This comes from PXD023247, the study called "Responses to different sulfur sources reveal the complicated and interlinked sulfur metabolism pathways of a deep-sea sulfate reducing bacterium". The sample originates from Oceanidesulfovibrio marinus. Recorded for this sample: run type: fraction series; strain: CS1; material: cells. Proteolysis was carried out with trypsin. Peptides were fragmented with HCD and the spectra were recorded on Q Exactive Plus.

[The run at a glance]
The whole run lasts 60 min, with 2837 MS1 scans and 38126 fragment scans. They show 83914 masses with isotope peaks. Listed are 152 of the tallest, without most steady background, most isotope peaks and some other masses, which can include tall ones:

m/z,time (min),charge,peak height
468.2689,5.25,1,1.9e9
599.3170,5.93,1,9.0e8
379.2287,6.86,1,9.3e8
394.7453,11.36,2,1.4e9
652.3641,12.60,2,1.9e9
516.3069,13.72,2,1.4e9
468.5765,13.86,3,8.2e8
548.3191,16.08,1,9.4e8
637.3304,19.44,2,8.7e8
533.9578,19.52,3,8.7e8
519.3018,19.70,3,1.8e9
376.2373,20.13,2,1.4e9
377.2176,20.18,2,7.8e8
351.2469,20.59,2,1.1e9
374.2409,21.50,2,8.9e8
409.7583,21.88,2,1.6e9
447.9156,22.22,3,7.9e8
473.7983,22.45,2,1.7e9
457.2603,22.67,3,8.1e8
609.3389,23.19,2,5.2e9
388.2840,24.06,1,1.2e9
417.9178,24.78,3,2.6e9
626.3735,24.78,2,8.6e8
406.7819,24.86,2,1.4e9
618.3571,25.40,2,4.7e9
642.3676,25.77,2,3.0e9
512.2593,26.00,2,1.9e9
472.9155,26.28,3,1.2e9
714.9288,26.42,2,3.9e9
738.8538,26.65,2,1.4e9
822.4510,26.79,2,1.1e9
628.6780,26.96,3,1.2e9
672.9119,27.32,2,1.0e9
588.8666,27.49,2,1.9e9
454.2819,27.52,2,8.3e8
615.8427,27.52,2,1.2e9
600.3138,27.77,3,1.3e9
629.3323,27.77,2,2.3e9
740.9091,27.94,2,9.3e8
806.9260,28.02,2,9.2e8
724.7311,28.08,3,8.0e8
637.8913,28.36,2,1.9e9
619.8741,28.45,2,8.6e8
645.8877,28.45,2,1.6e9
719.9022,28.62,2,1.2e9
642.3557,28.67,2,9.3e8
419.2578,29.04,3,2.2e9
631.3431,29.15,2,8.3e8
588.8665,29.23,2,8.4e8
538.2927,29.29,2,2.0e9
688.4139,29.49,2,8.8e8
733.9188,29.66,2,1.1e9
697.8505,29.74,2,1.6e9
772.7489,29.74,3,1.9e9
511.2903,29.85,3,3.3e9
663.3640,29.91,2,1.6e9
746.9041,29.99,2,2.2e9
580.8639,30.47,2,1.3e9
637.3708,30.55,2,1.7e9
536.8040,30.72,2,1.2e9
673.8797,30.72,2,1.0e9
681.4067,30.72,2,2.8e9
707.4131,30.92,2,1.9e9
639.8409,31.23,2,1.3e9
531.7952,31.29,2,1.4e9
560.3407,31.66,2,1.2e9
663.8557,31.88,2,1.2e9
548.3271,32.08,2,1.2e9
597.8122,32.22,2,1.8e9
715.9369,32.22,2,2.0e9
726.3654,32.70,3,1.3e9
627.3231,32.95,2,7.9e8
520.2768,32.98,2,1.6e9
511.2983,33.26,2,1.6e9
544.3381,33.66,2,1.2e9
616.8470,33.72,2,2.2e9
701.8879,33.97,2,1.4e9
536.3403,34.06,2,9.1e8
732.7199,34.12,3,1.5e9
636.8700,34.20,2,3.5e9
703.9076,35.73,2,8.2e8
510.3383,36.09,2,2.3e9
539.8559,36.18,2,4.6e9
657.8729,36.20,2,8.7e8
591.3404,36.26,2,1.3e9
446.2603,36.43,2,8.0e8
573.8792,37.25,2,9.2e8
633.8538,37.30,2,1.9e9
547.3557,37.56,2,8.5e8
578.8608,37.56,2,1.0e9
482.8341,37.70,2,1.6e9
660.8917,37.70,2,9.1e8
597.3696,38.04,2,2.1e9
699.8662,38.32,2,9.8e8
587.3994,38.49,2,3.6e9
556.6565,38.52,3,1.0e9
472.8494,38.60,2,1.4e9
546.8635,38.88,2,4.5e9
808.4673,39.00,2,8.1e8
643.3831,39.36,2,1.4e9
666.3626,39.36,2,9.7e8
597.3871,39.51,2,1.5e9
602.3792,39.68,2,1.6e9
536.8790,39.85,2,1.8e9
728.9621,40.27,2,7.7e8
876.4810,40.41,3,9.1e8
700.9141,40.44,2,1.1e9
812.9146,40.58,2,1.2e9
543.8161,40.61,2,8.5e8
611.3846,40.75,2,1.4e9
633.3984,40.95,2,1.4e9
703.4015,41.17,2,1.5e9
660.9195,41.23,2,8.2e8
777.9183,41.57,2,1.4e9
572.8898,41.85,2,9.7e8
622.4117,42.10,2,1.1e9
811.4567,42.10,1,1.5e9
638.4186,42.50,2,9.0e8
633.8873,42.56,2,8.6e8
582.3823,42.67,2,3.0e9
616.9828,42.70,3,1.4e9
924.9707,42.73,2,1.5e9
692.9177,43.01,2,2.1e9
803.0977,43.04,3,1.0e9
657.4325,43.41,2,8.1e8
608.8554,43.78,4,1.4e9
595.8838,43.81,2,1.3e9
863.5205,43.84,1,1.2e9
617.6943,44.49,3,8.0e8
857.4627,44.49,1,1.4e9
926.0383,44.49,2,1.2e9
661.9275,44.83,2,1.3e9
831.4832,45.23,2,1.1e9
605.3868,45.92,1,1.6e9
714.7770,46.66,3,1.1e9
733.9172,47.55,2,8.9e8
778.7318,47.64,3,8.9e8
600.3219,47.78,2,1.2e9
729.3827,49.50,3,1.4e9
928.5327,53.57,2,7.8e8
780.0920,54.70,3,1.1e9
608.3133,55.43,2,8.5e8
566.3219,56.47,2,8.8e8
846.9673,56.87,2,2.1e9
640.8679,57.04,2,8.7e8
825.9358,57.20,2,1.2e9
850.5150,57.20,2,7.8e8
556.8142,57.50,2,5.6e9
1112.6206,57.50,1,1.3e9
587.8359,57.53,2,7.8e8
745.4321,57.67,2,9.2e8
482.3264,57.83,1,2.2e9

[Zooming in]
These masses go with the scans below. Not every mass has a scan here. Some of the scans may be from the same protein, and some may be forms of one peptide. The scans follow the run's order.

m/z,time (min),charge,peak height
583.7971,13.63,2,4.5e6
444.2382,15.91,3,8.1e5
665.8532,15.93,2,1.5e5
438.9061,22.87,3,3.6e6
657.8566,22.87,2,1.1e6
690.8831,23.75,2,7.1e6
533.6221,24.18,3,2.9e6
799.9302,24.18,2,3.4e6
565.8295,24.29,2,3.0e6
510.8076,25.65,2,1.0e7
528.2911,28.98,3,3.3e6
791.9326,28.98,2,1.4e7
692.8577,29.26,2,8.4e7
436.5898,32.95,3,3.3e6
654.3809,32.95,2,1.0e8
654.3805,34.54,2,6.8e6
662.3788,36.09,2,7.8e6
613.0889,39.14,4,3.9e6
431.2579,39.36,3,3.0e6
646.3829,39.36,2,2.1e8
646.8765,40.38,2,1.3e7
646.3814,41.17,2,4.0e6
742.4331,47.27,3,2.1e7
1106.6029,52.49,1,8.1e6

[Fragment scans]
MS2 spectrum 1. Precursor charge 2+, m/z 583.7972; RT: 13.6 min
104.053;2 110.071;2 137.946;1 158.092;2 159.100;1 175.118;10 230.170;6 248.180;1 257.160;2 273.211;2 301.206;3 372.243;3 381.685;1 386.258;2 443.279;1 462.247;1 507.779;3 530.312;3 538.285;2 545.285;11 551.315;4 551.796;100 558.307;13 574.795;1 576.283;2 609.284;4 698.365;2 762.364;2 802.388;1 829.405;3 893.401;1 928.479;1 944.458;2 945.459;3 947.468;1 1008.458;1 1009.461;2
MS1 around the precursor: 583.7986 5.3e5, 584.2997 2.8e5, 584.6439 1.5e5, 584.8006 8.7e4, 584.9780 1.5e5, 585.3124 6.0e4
Ions assigned:
- parent-CH4SO++, 551.796
- b4, 558.307
- y5-CH4SO, 545.285
- y1, 175.118
- whole tag, 230.170
- y5, 609.284
- b7-CH4SO, 829.405
- b1, 301.206
- a4, 530.312
- b2, 372.243
- y2-NH3, 257.160
- b6-CH4SO, 698.365
- a1, 273.211
- b6, 762.364
- y1-NH3, 158.092
- immonium M, 104.053
- y8-CH4SO, 802.388
- b7, 893.401
- b3, 443.279
- b8-CH4SO, 928.479
- y4, 462.247
Best hit: [TMT6plex]-AAADM[Oxidation]GMVR
Confidence in the match: 99%
Next best: none found

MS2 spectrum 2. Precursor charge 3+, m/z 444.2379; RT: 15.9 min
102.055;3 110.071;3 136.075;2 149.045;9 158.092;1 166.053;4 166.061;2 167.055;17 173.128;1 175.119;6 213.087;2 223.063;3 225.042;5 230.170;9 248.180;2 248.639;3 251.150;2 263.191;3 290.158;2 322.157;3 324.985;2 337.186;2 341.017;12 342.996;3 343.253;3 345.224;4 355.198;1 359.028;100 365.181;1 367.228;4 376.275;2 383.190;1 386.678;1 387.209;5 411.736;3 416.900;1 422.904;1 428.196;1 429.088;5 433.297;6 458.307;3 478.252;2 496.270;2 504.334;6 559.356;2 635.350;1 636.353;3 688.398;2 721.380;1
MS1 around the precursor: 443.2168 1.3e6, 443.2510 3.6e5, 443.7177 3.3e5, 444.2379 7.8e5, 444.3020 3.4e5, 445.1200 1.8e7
Ions assigned:
- whole tag, 230.170
- y1, 175.119
- y3, 345.224
- b1, 367.228
- immonium H, 110.071
- immonium E, 102.055
- y4, 458.307
- b2++, 248.639
- b3++, 322.157
- y5, 559.356
- y6, 688.398
- b2, 496.270
- parent-CH4SO+++, 422.904
- y1-NH3, 158.092
- b4++, 386.678
- b5-H2O++, 428.196
Best hit: [TMT6plex]-HEM[Oxidation]ETLGLR
Confidence in the match: 90%
Next best: none found

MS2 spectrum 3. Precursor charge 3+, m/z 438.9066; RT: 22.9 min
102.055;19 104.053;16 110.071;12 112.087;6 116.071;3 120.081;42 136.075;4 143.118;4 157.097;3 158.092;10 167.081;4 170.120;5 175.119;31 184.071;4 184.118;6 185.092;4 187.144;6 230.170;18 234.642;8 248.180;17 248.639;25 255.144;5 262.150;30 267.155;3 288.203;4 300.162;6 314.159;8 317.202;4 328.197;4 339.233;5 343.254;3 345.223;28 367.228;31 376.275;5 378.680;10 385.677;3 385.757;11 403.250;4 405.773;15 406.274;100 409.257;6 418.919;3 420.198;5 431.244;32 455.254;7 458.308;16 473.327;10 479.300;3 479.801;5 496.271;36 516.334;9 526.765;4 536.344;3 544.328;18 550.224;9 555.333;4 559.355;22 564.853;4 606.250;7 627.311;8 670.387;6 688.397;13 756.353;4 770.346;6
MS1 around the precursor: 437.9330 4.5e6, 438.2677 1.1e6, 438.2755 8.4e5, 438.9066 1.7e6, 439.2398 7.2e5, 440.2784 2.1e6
Against scan 2, the neutral mass is about 15.99 Da lighter. Shared peaks include scan 2's b1, b2, b2++, y1, y3, y4, y5 and y6. Shifted by that mass, divided by the ion's charge: that scan's b3++ to 314.159, b4++ to 378.680.
Ions assigned:
- b2, 496.271
- y1, 175.119
- b1, 367.228
- y3, 345.223
- b2++, 248.639
- y5, 559.355
- immonium E, 102.055
- whole tag, 230.170
- y4, 458.308
- immonium M, 104.053
- y6, 688.397
- immonium H, 110.071
- y1-NH3, 158.092
- b4++, 378.680
- b3++, 314.159
- b3, 627.311
- b1++, 184.118
- y6-H2O, 670.387
- immonium R-NH3, 112.087
- b5-H2O++, 420.198
- a1, 339.233
- y3-NH3, 328.197
- b4, 756.353
- y2, 288.203
Best hit: [TMT6plex]-HEMETLGLR
Confidence in the match: 99%
Next best: none found

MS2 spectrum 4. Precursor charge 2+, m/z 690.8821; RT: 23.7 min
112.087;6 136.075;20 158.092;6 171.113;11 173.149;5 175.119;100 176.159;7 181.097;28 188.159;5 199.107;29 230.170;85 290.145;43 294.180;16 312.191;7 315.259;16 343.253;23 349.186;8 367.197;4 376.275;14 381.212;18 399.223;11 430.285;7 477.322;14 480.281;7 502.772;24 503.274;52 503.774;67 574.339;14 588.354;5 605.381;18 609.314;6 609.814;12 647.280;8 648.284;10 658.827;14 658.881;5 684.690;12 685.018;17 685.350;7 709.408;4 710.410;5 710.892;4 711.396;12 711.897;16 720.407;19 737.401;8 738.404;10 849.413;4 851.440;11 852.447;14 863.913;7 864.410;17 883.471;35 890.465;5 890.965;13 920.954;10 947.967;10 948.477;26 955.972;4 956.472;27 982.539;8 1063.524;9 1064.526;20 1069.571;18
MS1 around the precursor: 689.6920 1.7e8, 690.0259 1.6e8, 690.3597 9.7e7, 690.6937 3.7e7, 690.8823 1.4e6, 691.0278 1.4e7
Ions assigned:
- whole tag, 230.170
- y5, 883.471
- b2, 199.107
- b2-H2O, 181.097
- immonium Y, 136.075
- y4, 720.407
- y7, 1069.571
- b4-H2O, 381.212
- y3, 605.381
- b3-H2O, 294.180
- y1, 376.275
- y2, 477.322
- b4, 399.223
- a2, 171.113
- y6, 982.539
- b3, 312.191
- b5-H2O, 480.281
- y3-NH3, 588.354
Best hit: PTISVYDQTK[TMT6plex]
Confidence in the match: 99%
Next best: none found

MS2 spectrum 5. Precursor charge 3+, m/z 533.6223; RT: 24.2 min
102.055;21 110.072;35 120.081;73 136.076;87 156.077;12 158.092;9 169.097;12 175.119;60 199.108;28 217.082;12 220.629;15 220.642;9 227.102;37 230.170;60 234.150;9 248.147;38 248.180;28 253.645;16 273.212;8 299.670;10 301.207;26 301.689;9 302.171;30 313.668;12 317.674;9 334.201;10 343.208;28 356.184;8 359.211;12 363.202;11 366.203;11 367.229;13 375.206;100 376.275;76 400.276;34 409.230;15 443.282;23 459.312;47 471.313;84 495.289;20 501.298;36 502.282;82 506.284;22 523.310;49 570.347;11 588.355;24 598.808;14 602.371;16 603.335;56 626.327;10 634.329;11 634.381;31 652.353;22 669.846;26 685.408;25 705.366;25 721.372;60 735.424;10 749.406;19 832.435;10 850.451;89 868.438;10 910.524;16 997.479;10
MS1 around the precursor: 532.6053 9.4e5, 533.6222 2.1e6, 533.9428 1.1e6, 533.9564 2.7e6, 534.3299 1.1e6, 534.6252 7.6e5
Ions assigned:
- y4++, 375.206
- b6, 850.451
- immonium Y, 136.076
- b3, 471.313
- y1, 376.275
- whole tag, 230.170
- y2, 523.310
- y2-CH4SO, 459.312
- b2, 400.276
- b4, 634.381
- y4-CH4SO++, 343.208
- b1, 301.207
- y4-CH4SO, 685.408
- y3-CH4SO, 588.355
- y2-NH3, 506.284
- y3, 652.353
- immonium E, 102.055
- y4, 749.406
- y2-NH3++, 253.645
- y4-H2O++, 366.203
- b5, 735.424
- b6-H2O, 832.435
- y3-H2O++, 317.674
- a1, 273.212
Best hit: [TMT6plex]-AVAYTDPEM[Oxidation]K[TMT6plex]
Confidence in the match: 99%
Next best: none found

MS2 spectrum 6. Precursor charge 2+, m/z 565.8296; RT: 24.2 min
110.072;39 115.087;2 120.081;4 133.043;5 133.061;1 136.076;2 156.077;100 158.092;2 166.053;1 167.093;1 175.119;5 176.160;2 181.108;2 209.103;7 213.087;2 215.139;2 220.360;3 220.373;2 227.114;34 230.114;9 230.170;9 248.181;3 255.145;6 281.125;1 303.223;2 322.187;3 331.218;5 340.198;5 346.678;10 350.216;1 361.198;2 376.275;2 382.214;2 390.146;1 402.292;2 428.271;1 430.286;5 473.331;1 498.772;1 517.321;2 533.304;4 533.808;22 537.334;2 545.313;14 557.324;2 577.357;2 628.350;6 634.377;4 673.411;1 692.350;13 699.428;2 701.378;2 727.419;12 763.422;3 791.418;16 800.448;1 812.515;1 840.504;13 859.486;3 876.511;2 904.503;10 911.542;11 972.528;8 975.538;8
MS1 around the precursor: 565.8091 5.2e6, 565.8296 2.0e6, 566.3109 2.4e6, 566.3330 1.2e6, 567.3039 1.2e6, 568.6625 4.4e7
Ions assigned:
- whole tag, 230.170
- y2-NH3, 255.145
- b2, 430.286
- b1, 331.218
- y1, 175.119
- b4, 634.377
- immonium F, 120.081
- b6, 859.486
- b3, 577.357
- a2, 402.292
- y1-NH3, 158.092
- a1, 303.223
- y6, 701.378
- y7, 800.448
Best hit: [TMT6plex]-TVFGPQPR
Confidence in the match: 85%
Next best: something unlisted 15%

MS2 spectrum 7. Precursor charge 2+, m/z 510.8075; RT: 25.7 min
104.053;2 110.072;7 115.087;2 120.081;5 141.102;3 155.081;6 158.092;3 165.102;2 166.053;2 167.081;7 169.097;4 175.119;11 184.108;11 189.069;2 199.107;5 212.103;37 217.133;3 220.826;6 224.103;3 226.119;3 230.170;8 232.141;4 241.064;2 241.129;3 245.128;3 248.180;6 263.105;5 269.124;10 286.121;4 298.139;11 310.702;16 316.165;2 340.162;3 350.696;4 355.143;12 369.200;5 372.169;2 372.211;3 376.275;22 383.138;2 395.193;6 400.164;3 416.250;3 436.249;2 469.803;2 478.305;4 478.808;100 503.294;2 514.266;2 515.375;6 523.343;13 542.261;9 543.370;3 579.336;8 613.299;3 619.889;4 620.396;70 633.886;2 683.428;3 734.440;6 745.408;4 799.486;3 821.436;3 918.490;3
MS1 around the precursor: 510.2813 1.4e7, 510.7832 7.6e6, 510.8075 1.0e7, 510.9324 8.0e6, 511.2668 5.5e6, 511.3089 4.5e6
Ions assigned: no ion series assigned
Best hit: unassigned

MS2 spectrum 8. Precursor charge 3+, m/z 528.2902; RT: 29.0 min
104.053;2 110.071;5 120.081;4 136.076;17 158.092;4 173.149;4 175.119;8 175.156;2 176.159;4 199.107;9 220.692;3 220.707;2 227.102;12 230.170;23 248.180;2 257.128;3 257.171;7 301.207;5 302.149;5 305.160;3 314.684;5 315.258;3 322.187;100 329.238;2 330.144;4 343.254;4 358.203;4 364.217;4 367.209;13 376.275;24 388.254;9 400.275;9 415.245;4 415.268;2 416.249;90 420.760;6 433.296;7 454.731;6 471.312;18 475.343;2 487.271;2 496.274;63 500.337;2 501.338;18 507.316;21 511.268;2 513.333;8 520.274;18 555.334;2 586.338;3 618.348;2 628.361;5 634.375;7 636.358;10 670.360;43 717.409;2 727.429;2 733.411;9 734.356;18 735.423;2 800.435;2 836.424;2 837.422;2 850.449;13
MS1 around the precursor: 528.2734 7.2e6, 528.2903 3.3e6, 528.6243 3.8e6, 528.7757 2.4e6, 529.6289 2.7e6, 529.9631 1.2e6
Compared with scan 5, this peptide measures about 16.00 Da lighter. The peaks in common include scan 5's b1, b2, b3, b4, b5, b6 and y1. Shifted by that mass, divided by the ion's charge: scan 5's y2 to 507.316, y3 to 636.358, y4 to 733.411, y4++ to 367.209.
Ions assigned:
- y1, 376.275
- whole tag, 230.170
- y2, 507.316
- b3, 471.312
- immonium Y, 136.076
- b6, 850.449
- y4++, 367.209
- y3, 636.358
- b2, 400.275
- y4, 733.411
- b4, 634.375
- b1, 301.207
- y4-H2O++, 358.203
- y3-H2O, 618.348
- b5, 735.423
- b5-H2O, 717.409
- immonium M, 104.053
Best hit: [TMT6plex]-AVAYTDPEMK[TMT6plex]
Confidence in the match: 99%
Next best: none found

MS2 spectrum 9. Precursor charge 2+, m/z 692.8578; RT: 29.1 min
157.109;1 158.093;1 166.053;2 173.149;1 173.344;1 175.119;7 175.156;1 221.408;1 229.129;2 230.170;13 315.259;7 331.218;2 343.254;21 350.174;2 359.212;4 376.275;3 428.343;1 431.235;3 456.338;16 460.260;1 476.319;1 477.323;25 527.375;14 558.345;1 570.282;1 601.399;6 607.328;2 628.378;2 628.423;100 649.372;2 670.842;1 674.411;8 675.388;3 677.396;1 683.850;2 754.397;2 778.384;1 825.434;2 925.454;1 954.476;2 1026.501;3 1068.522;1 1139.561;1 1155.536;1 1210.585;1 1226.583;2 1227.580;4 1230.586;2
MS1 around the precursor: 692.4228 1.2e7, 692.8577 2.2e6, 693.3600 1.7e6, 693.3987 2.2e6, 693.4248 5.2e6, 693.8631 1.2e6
Ions assigned:
- whole tag, 230.170
- y1, 175.119
- b1, 359.212
- y9, 1026.501
- y4, 431.235
- b4, 754.397
- b6, 954.476
- parent-H2O++, 683.850
- b3, 607.328
- b5, 825.434
- a1, 331.218
- y2-NH3, 229.129
- y1-NH3, 158.093
- b2, 460.260
- b7, 1068.522
- y1-H2O, 157.109
- b8, 1139.561
- y7, 778.384
- y8, 925.454
- b9, 1210.585
Best hit: [TMT6plex]-ETFFAENAAR
Confidence in the match: 90%
Next best: none found

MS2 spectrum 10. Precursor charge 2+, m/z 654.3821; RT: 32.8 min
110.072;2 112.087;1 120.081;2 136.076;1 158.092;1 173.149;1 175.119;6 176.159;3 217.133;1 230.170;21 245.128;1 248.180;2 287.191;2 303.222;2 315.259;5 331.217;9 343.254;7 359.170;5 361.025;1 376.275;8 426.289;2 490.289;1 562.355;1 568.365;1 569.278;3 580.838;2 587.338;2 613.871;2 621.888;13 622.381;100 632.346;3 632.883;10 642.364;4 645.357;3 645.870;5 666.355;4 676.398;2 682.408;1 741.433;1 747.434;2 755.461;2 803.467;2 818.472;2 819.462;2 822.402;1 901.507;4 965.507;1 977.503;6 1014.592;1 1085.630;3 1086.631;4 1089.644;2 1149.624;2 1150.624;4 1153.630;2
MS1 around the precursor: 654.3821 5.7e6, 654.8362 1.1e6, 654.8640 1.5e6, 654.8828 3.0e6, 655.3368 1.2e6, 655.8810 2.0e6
Ions assigned:
- parent-CH4SO++, 622.381
- whole tag, 230.170
- y1, 376.275
- b1, 343.254
- a1, 315.259
- parent-NH3++, 645.870
- y6-CH4SO, 901.507
- y3, 676.398
- y4, 747.434
- y5, 818.472
- b2-CH4SO, 426.289
- b2, 490.289
- y2, 562.355
- b5-CH4SO, 682.408
- b4-CH4SO, 568.365
- y6, 965.507
Best hit: [TMT6plex]-LM[Oxidation]AANWK[TMT6plex]
Confidence in the match: 90%
Next best: none found
Apparently also in the isolation window: [TMT6plex]-TPVDVFSGTR (2+, m/z 654.36): y1 175.119, b4 642.364, y6 666.355, b5 741.433, y9 977.503

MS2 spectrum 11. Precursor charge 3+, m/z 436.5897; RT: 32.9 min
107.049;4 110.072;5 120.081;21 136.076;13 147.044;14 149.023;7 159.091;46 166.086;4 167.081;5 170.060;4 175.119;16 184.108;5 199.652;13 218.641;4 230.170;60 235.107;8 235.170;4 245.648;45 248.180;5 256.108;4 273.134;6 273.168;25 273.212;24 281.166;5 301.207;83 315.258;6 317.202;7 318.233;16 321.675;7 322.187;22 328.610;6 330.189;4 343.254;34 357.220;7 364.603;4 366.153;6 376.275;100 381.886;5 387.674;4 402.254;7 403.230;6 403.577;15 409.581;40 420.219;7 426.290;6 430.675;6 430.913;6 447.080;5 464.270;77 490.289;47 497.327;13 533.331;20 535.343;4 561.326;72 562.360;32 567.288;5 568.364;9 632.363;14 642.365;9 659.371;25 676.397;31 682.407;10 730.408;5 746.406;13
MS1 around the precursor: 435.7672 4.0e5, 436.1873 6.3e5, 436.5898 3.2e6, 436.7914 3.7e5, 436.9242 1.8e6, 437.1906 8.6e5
The same neutral mass as scan 10, at another charge and at about the same time. Recurring here: that scan's b1, b2, y1 and y3.
Ions assigned:
- y1, 376.275
- b3, 561.326
- whole tag, 230.170
- b2, 490.289
- immonium W, 159.091
- b1, 343.254
- y3, 676.397
- y3-NH3, 659.371
- y2-NH3++, 273.168
- a3, 533.331
- b4, 632.363
- b3-CH4SO, 497.327
- b5, 746.406
- b5-CH4SO, 682.407
- b4-CH4SO, 568.364
- b2-CH4SO, 426.290
- a1, 315.258
- parent-NH3+++, 430.913
- y4-NH3, 730.408
- y3-NH3++, 330.189
Best hit: [TMT6plex]-LM[Oxidation]AANWK[TMT6plex]
Confidence in the match: 99%
Next best: none found

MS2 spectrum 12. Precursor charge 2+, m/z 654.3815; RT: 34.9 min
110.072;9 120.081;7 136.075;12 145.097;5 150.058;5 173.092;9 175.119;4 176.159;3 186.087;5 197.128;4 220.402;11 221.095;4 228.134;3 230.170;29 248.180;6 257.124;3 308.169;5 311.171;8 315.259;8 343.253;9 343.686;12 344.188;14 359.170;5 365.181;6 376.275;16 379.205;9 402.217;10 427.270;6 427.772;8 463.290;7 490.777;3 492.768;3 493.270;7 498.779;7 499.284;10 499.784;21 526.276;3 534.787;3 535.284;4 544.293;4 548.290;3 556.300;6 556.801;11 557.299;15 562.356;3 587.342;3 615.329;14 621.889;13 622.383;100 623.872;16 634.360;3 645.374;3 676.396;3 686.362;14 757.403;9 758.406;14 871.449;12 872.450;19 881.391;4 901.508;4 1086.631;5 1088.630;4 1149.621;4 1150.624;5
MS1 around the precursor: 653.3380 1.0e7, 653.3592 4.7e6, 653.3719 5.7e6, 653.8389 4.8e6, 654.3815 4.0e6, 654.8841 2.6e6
Same neutral mass as scan 11, in a different charge state, but 2 min later. The peaks in common include scan 11's b1, y1 and y3.
Ions assigned:
- parent-CH4SO++, 622.383
- whole tag, 230.170
- y1, 376.275
- b1, 343.253
- a1, 315.259
- y6-CH4SO, 901.508
- y2, 562.356
- parent-H2O++, 645.374
- y3, 676.396
Best hit: [TMT6plex]-LM[Oxidation]AANWK[TMT6plex]
Confidence in the match: 90%
Next best: none found

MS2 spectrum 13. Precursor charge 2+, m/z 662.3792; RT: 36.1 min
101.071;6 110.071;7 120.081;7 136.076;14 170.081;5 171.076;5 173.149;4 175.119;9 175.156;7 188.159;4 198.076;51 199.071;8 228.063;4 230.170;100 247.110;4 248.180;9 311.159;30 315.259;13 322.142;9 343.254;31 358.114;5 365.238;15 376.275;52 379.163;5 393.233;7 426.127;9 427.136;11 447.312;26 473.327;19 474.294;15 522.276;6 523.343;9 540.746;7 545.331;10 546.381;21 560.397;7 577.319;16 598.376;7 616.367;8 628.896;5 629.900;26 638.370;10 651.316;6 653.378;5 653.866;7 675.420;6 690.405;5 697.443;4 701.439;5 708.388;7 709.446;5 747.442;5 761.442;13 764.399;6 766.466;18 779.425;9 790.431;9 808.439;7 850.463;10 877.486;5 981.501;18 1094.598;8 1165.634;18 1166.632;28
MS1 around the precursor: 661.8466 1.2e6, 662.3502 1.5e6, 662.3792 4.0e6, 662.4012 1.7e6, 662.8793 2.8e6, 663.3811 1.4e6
Compared with scan 10, the neutral mass is about 15.99 Da heavier. The peaks in common include that scan's b1 and y1. Moved by the same mass: that scan's y6 to 981.501.
Ions assigned:
- whole tag, 230.170
- y1, 376.275
- b1, 343.254
- y6, 981.501
- y2-NH3, 577.319
- b2, 474.294
- a1, 315.259
- y5, 850.463
- b3, 545.331
- y4, 779.425
- b4, 616.367
- y3, 708.388
- parent-NH3++, 653.866
- parent-H2O++, 653.378
Best hit: [TMT6plex]-LMAANW[Dioxidation]K[TMT6plex]
Confidence in the match: 90%
Next best: none found

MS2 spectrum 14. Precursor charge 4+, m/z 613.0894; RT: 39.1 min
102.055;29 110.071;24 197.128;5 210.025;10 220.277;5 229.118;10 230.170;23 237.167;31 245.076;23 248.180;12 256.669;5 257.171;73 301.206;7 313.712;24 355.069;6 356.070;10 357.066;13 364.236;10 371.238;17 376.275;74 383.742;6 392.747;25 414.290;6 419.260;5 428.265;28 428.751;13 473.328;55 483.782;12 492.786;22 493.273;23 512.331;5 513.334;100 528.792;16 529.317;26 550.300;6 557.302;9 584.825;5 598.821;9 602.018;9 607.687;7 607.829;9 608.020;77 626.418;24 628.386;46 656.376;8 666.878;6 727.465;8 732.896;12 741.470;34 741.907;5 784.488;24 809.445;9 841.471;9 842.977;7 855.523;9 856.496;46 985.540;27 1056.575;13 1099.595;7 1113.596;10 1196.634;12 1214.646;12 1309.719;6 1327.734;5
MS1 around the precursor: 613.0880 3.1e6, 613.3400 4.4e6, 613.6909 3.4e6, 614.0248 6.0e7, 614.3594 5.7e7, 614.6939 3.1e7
Ions assigned: no ion series assigned
Best hit: no confident match
Some peaks fit a peptide that may have been co-isolated: [TMT6plex]-AIDVIDEAGTLHK[TMT6plex] (3+, m/z 614.03): y1 376.275, b2 414.290, y2 513.334, b3 529.317, y3 626.418, b4 628.386, y4 727.465, b5 741.470, y5 784.488, y6 855.523, b6 856.496, b7 985.540, b8 1056.575, y8 1099.595, b9 1113.596, b10 1214.646, b11 1327.734

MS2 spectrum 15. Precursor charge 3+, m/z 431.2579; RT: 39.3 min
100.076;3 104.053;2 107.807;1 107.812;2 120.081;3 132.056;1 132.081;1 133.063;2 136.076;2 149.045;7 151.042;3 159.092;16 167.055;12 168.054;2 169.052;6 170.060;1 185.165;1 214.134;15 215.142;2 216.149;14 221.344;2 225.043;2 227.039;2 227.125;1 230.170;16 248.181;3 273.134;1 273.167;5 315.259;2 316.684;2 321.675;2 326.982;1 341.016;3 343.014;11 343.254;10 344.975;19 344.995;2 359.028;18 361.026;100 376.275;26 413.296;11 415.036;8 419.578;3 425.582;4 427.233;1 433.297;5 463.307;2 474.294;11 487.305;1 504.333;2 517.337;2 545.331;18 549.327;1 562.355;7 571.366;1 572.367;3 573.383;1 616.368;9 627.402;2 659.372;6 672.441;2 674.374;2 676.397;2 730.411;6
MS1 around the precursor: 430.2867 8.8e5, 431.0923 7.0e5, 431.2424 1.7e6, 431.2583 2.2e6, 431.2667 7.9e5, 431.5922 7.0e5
Against scan 11, the neutral mass is about 16.00 Da lighter. The peaks in common include that scan's b1, y1 and y3. Shifted by that mass: scan 11's b2 to 474.294, b3 to 545.331, b4 to 616.368, b5 to 730.411.
Ions assigned:
- y1, 376.275
- b3, 545.331
- whole tag, 230.170
- immonium W, 159.092
- b2, 474.294
- b1, 343.254
- b4, 616.368
- y2, 562.355
- b5, 730.411
- y3-NH3, 659.372
- y2-NH3++, 273.167
- parent-NH3+++, 425.582
- a1, 315.259
- y3, 676.397
- a3, 517.337
- immonium M, 104.053
Best hit: [TMT6plex]-LMAANWK[TMT6plex]
Confidence in the match: 99%
Next best: none found

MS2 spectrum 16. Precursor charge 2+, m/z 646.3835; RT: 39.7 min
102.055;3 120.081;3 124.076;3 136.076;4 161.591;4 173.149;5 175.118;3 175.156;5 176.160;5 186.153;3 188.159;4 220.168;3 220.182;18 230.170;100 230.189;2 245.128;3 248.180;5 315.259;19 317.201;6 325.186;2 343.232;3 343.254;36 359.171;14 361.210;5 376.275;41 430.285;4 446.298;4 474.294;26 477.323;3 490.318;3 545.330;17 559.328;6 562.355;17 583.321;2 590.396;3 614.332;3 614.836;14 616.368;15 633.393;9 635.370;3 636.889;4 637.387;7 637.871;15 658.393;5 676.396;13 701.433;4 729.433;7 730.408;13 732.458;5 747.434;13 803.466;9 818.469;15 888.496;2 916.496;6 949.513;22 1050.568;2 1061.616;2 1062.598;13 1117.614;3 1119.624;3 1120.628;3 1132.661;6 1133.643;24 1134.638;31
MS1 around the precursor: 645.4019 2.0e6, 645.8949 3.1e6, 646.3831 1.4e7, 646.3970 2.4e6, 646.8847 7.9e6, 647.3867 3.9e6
The same neutral mass as scan 15, in a different charge state and at about the same time. Shared peaks include that scan's b1, b2, b3, b4, b5, y1, y2 and y3.
Ions assigned:
- whole tag, 230.170
- y1, 376.275
- b1, 343.254
- b2, 474.294
- y6, 949.513
- a1, 315.259
- b3, 545.330
- y2, 562.355
- b4, 616.368
- y5, 818.469
- parent-NH3++, 637.871
- b5, 730.408
- y4, 747.434
- y3, 676.396
- b6, 916.496
- a2, 446.298
- a6, 888.496
Best hit: [TMT6plex]-LMAANWK[TMT6plex]
Confidence in the match: 99%
Next best: none found

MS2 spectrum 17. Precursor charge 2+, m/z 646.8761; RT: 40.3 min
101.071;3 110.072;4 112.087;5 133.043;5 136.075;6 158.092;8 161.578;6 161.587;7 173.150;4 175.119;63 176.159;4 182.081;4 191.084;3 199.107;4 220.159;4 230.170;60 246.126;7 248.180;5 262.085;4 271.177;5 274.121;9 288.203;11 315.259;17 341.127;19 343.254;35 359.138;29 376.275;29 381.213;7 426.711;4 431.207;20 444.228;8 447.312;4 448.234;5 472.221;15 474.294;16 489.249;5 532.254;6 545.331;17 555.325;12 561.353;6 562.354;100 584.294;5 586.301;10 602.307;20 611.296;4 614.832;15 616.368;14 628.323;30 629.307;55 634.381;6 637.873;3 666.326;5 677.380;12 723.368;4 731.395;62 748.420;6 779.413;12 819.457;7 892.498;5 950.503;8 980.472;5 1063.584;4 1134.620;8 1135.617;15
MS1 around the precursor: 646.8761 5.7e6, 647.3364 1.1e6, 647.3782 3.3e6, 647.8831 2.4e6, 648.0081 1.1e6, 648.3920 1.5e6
Compared with scan 16, the neutral mass is about 0.99 Da heavier. Recurring here: that scan's b1, b2, b3, b4, y1 and y2. Moved by the same mass: that scan's b5 to 731.395, y3 to 677.380, y4 to 748.420, y5 to 819.457, y6 to 950.503.
Ions assigned:
- y2, 562.354
- b5, 731.395
- whole tag, 230.170
- b1, 343.254
- y1, 376.275
- b3, 545.331
- a1, 315.259
- b2, 474.294
- b4, 616.368
- y3, 677.380
- int(MAA), 274.121
- y6, 950.503
- y5, 819.457
- y4, 748.420
- parent-H2O++, 637.873
Best hit: [TMT6plex]-LMAAN[Deamidated]WK[TMT6plex]
Confidence in the match: 99%
Next best: none found

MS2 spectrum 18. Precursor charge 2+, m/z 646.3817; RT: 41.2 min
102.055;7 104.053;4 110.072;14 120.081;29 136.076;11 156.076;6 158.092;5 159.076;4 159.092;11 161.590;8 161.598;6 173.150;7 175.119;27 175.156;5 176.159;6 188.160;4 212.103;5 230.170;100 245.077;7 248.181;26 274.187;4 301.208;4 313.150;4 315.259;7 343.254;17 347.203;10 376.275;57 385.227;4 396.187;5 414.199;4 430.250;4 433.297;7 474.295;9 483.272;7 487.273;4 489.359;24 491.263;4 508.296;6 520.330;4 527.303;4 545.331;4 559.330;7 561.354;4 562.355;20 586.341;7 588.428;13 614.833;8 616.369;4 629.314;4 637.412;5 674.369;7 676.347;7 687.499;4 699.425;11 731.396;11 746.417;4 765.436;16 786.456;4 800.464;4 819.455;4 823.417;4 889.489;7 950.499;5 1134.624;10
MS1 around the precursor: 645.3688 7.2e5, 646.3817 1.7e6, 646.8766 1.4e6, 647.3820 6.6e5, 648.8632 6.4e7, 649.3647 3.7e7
The same neutral mass as scan 15, at another charge, but 2 min later. The peaks in common include that scan's b1, b2, b3, b4, y1 and y2.
Ions assigned:
- whole tag, 230.170
- y1, 376.275
- y2, 562.355
- b1, 343.254
- immonium W, 159.092
- b2, 474.295
- a1, 315.259
- b3, 545.331
- immonium M, 104.053
- b4, 616.369
Best hit: [TMT6plex]-LMAANWK[TMT6plex]
Confidence in the match: 99%
Next best: none found

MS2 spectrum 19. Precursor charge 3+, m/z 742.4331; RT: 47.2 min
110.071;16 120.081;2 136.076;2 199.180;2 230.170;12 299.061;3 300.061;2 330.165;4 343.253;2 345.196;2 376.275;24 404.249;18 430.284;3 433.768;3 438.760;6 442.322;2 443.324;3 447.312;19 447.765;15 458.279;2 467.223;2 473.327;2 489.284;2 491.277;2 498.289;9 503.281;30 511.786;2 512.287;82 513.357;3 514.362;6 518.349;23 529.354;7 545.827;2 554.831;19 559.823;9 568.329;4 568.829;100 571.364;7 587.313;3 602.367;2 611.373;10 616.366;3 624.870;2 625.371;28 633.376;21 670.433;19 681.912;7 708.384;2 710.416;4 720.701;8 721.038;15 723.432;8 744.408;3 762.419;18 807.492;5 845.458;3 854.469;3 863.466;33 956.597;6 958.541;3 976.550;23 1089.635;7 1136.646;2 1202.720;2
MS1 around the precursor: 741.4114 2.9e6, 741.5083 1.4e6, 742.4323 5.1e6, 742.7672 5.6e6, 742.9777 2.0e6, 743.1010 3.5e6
Ions assigned:
- b8++, 568.829
- b7++, 512.287
- y6, 863.466
- b7-H2O++, 503.281
- b9++, 625.371
- y1, 376.275
- y3, 518.349
- y7, 976.550
- y4, 633.376
- b4, 670.433
- y2, 447.312
- b5++, 404.249
- y5, 762.419
- immonium H, 110.071
- b6++, 447.765
- whole tag, 230.170
- b8-H2O++, 559.823
- b11-H2O++, 723.432
- y8, 1089.635
- b10++, 681.912
- b3, 571.364
- b6-H2O++, 438.760
- b5, 807.492
- int(SEL), 330.165
- a2, 430.284
- b9-H2O++, 616.366
- b13++, 854.469
- y7-H2O, 958.541
- y6-H2O, 845.458
- y5-H2O, 744.408
- b8, 1136.646
- y9, 1202.720
- b2, 458.279
- b1, 345.196
- int(HSEL), 467.223
Best hit: [TMT6plex]-DILVHSELILTEDAAK[TMT6plex]
Confidence in the match: 99%
Next best: none found

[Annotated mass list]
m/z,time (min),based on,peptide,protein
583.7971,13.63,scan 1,[TMT6plex]-AAADM[Oxidation]GMVR,gmhA
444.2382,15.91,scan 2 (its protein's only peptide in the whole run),[TMT6plex]-HEM[Oxidation]ETLGLR,3'-5' exonuclease domain-containing protein 2 (A0A6P1ZJN1) (rests on one peptide)
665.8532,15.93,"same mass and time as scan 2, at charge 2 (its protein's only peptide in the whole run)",[TMT6plex]-HEM[Oxidation]ETLGLR,3'-5' exonuclease domain-containing protein 2 (A0A6P1ZJN1) (rests on one peptide)
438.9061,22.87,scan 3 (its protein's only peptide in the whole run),[TMT6plex]-HEMETLGLR,3'-5' exonuclease domain-containing protein 2 (A0A6P1ZJN1) (rests on one peptide)
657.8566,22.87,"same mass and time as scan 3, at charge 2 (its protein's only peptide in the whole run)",[TMT6plex]-HEMETLGLR,3'-5' exonuclease domain-containing protein 2 (A0A6P1ZJN1) (rests on one peptide)
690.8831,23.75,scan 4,PTISVYDQTK[TMT6plex],rplD
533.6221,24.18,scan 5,[TMT6plex]-AVAYTDPEM[Oxidation]K[TMT6plex],N-acetyltransferase domain-containing protein (A0ABX6NA78)
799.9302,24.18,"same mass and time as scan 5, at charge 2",[TMT6plex]-AVAYTDPEM[Oxidation]K[TMT6plex],N-acetyltransferase domain-containing protein (A0ABX6NA78)
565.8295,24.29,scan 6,[TMT6plex]-TVFGPQPR,rplD
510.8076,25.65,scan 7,unlabelled,-
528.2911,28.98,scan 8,[TMT6plex]-AVAYTDPEMK[TMT6plex],N-acetyltransferase domain-containing protein (A0ABX6NA78)
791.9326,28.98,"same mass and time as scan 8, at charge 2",[TMT6plex]-AVAYTDPEMK[TMT6plex],N-acetyltransferase domain-containing protein (A0ABX6NA78)
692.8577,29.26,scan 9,[TMT6plex]-ETFFAENAAR,gmhA
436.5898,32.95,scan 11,[TMT6plex]-LM[Oxidation]AANWK[TMT6plex],tpiA
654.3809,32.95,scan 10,[TMT6plex]-LM[Oxidation]AANWK[TMT6plex],tpiA
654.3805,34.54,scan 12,[TMT6plex]-LM[Oxidation]AANWK[TMT6plex],tpiA
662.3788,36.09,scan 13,[TMT6plex]-LMAANW[Dioxidation]K[TMT6plex],tpiA
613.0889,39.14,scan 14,unlabelled,-
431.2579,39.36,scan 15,[TMT6plex]-LMAANWK[TMT6plex],tpiA
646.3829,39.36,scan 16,[TMT6plex]-LMAANWK[TMT6plex],tpiA
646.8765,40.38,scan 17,[TMT6plex]-LMAAN[Deamidated]WK[TMT6plex],tpiA
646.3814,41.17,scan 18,[TMT6plex]-LMAANWK[TMT6plex],tpiA
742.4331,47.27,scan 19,[TMT6plex]-DILVHSELILTEDAAK[TMT6plex],rplD
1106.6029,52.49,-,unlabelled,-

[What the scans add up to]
- Scans 1 and 9: 2 peptides of Phosphoheptose isomerase (gmhA, A0A6P1ZGZ7). These scans cover residues 21-30 and 135-143 of its 217 residues.
- Scans 4, 6 and 19: 3 peptides of Large ribosomal subunit protein uL4 (rplD, A0A6P1ZE37). These scans cover residues 2-11, 88-95 and 184-199 of its 206 residues.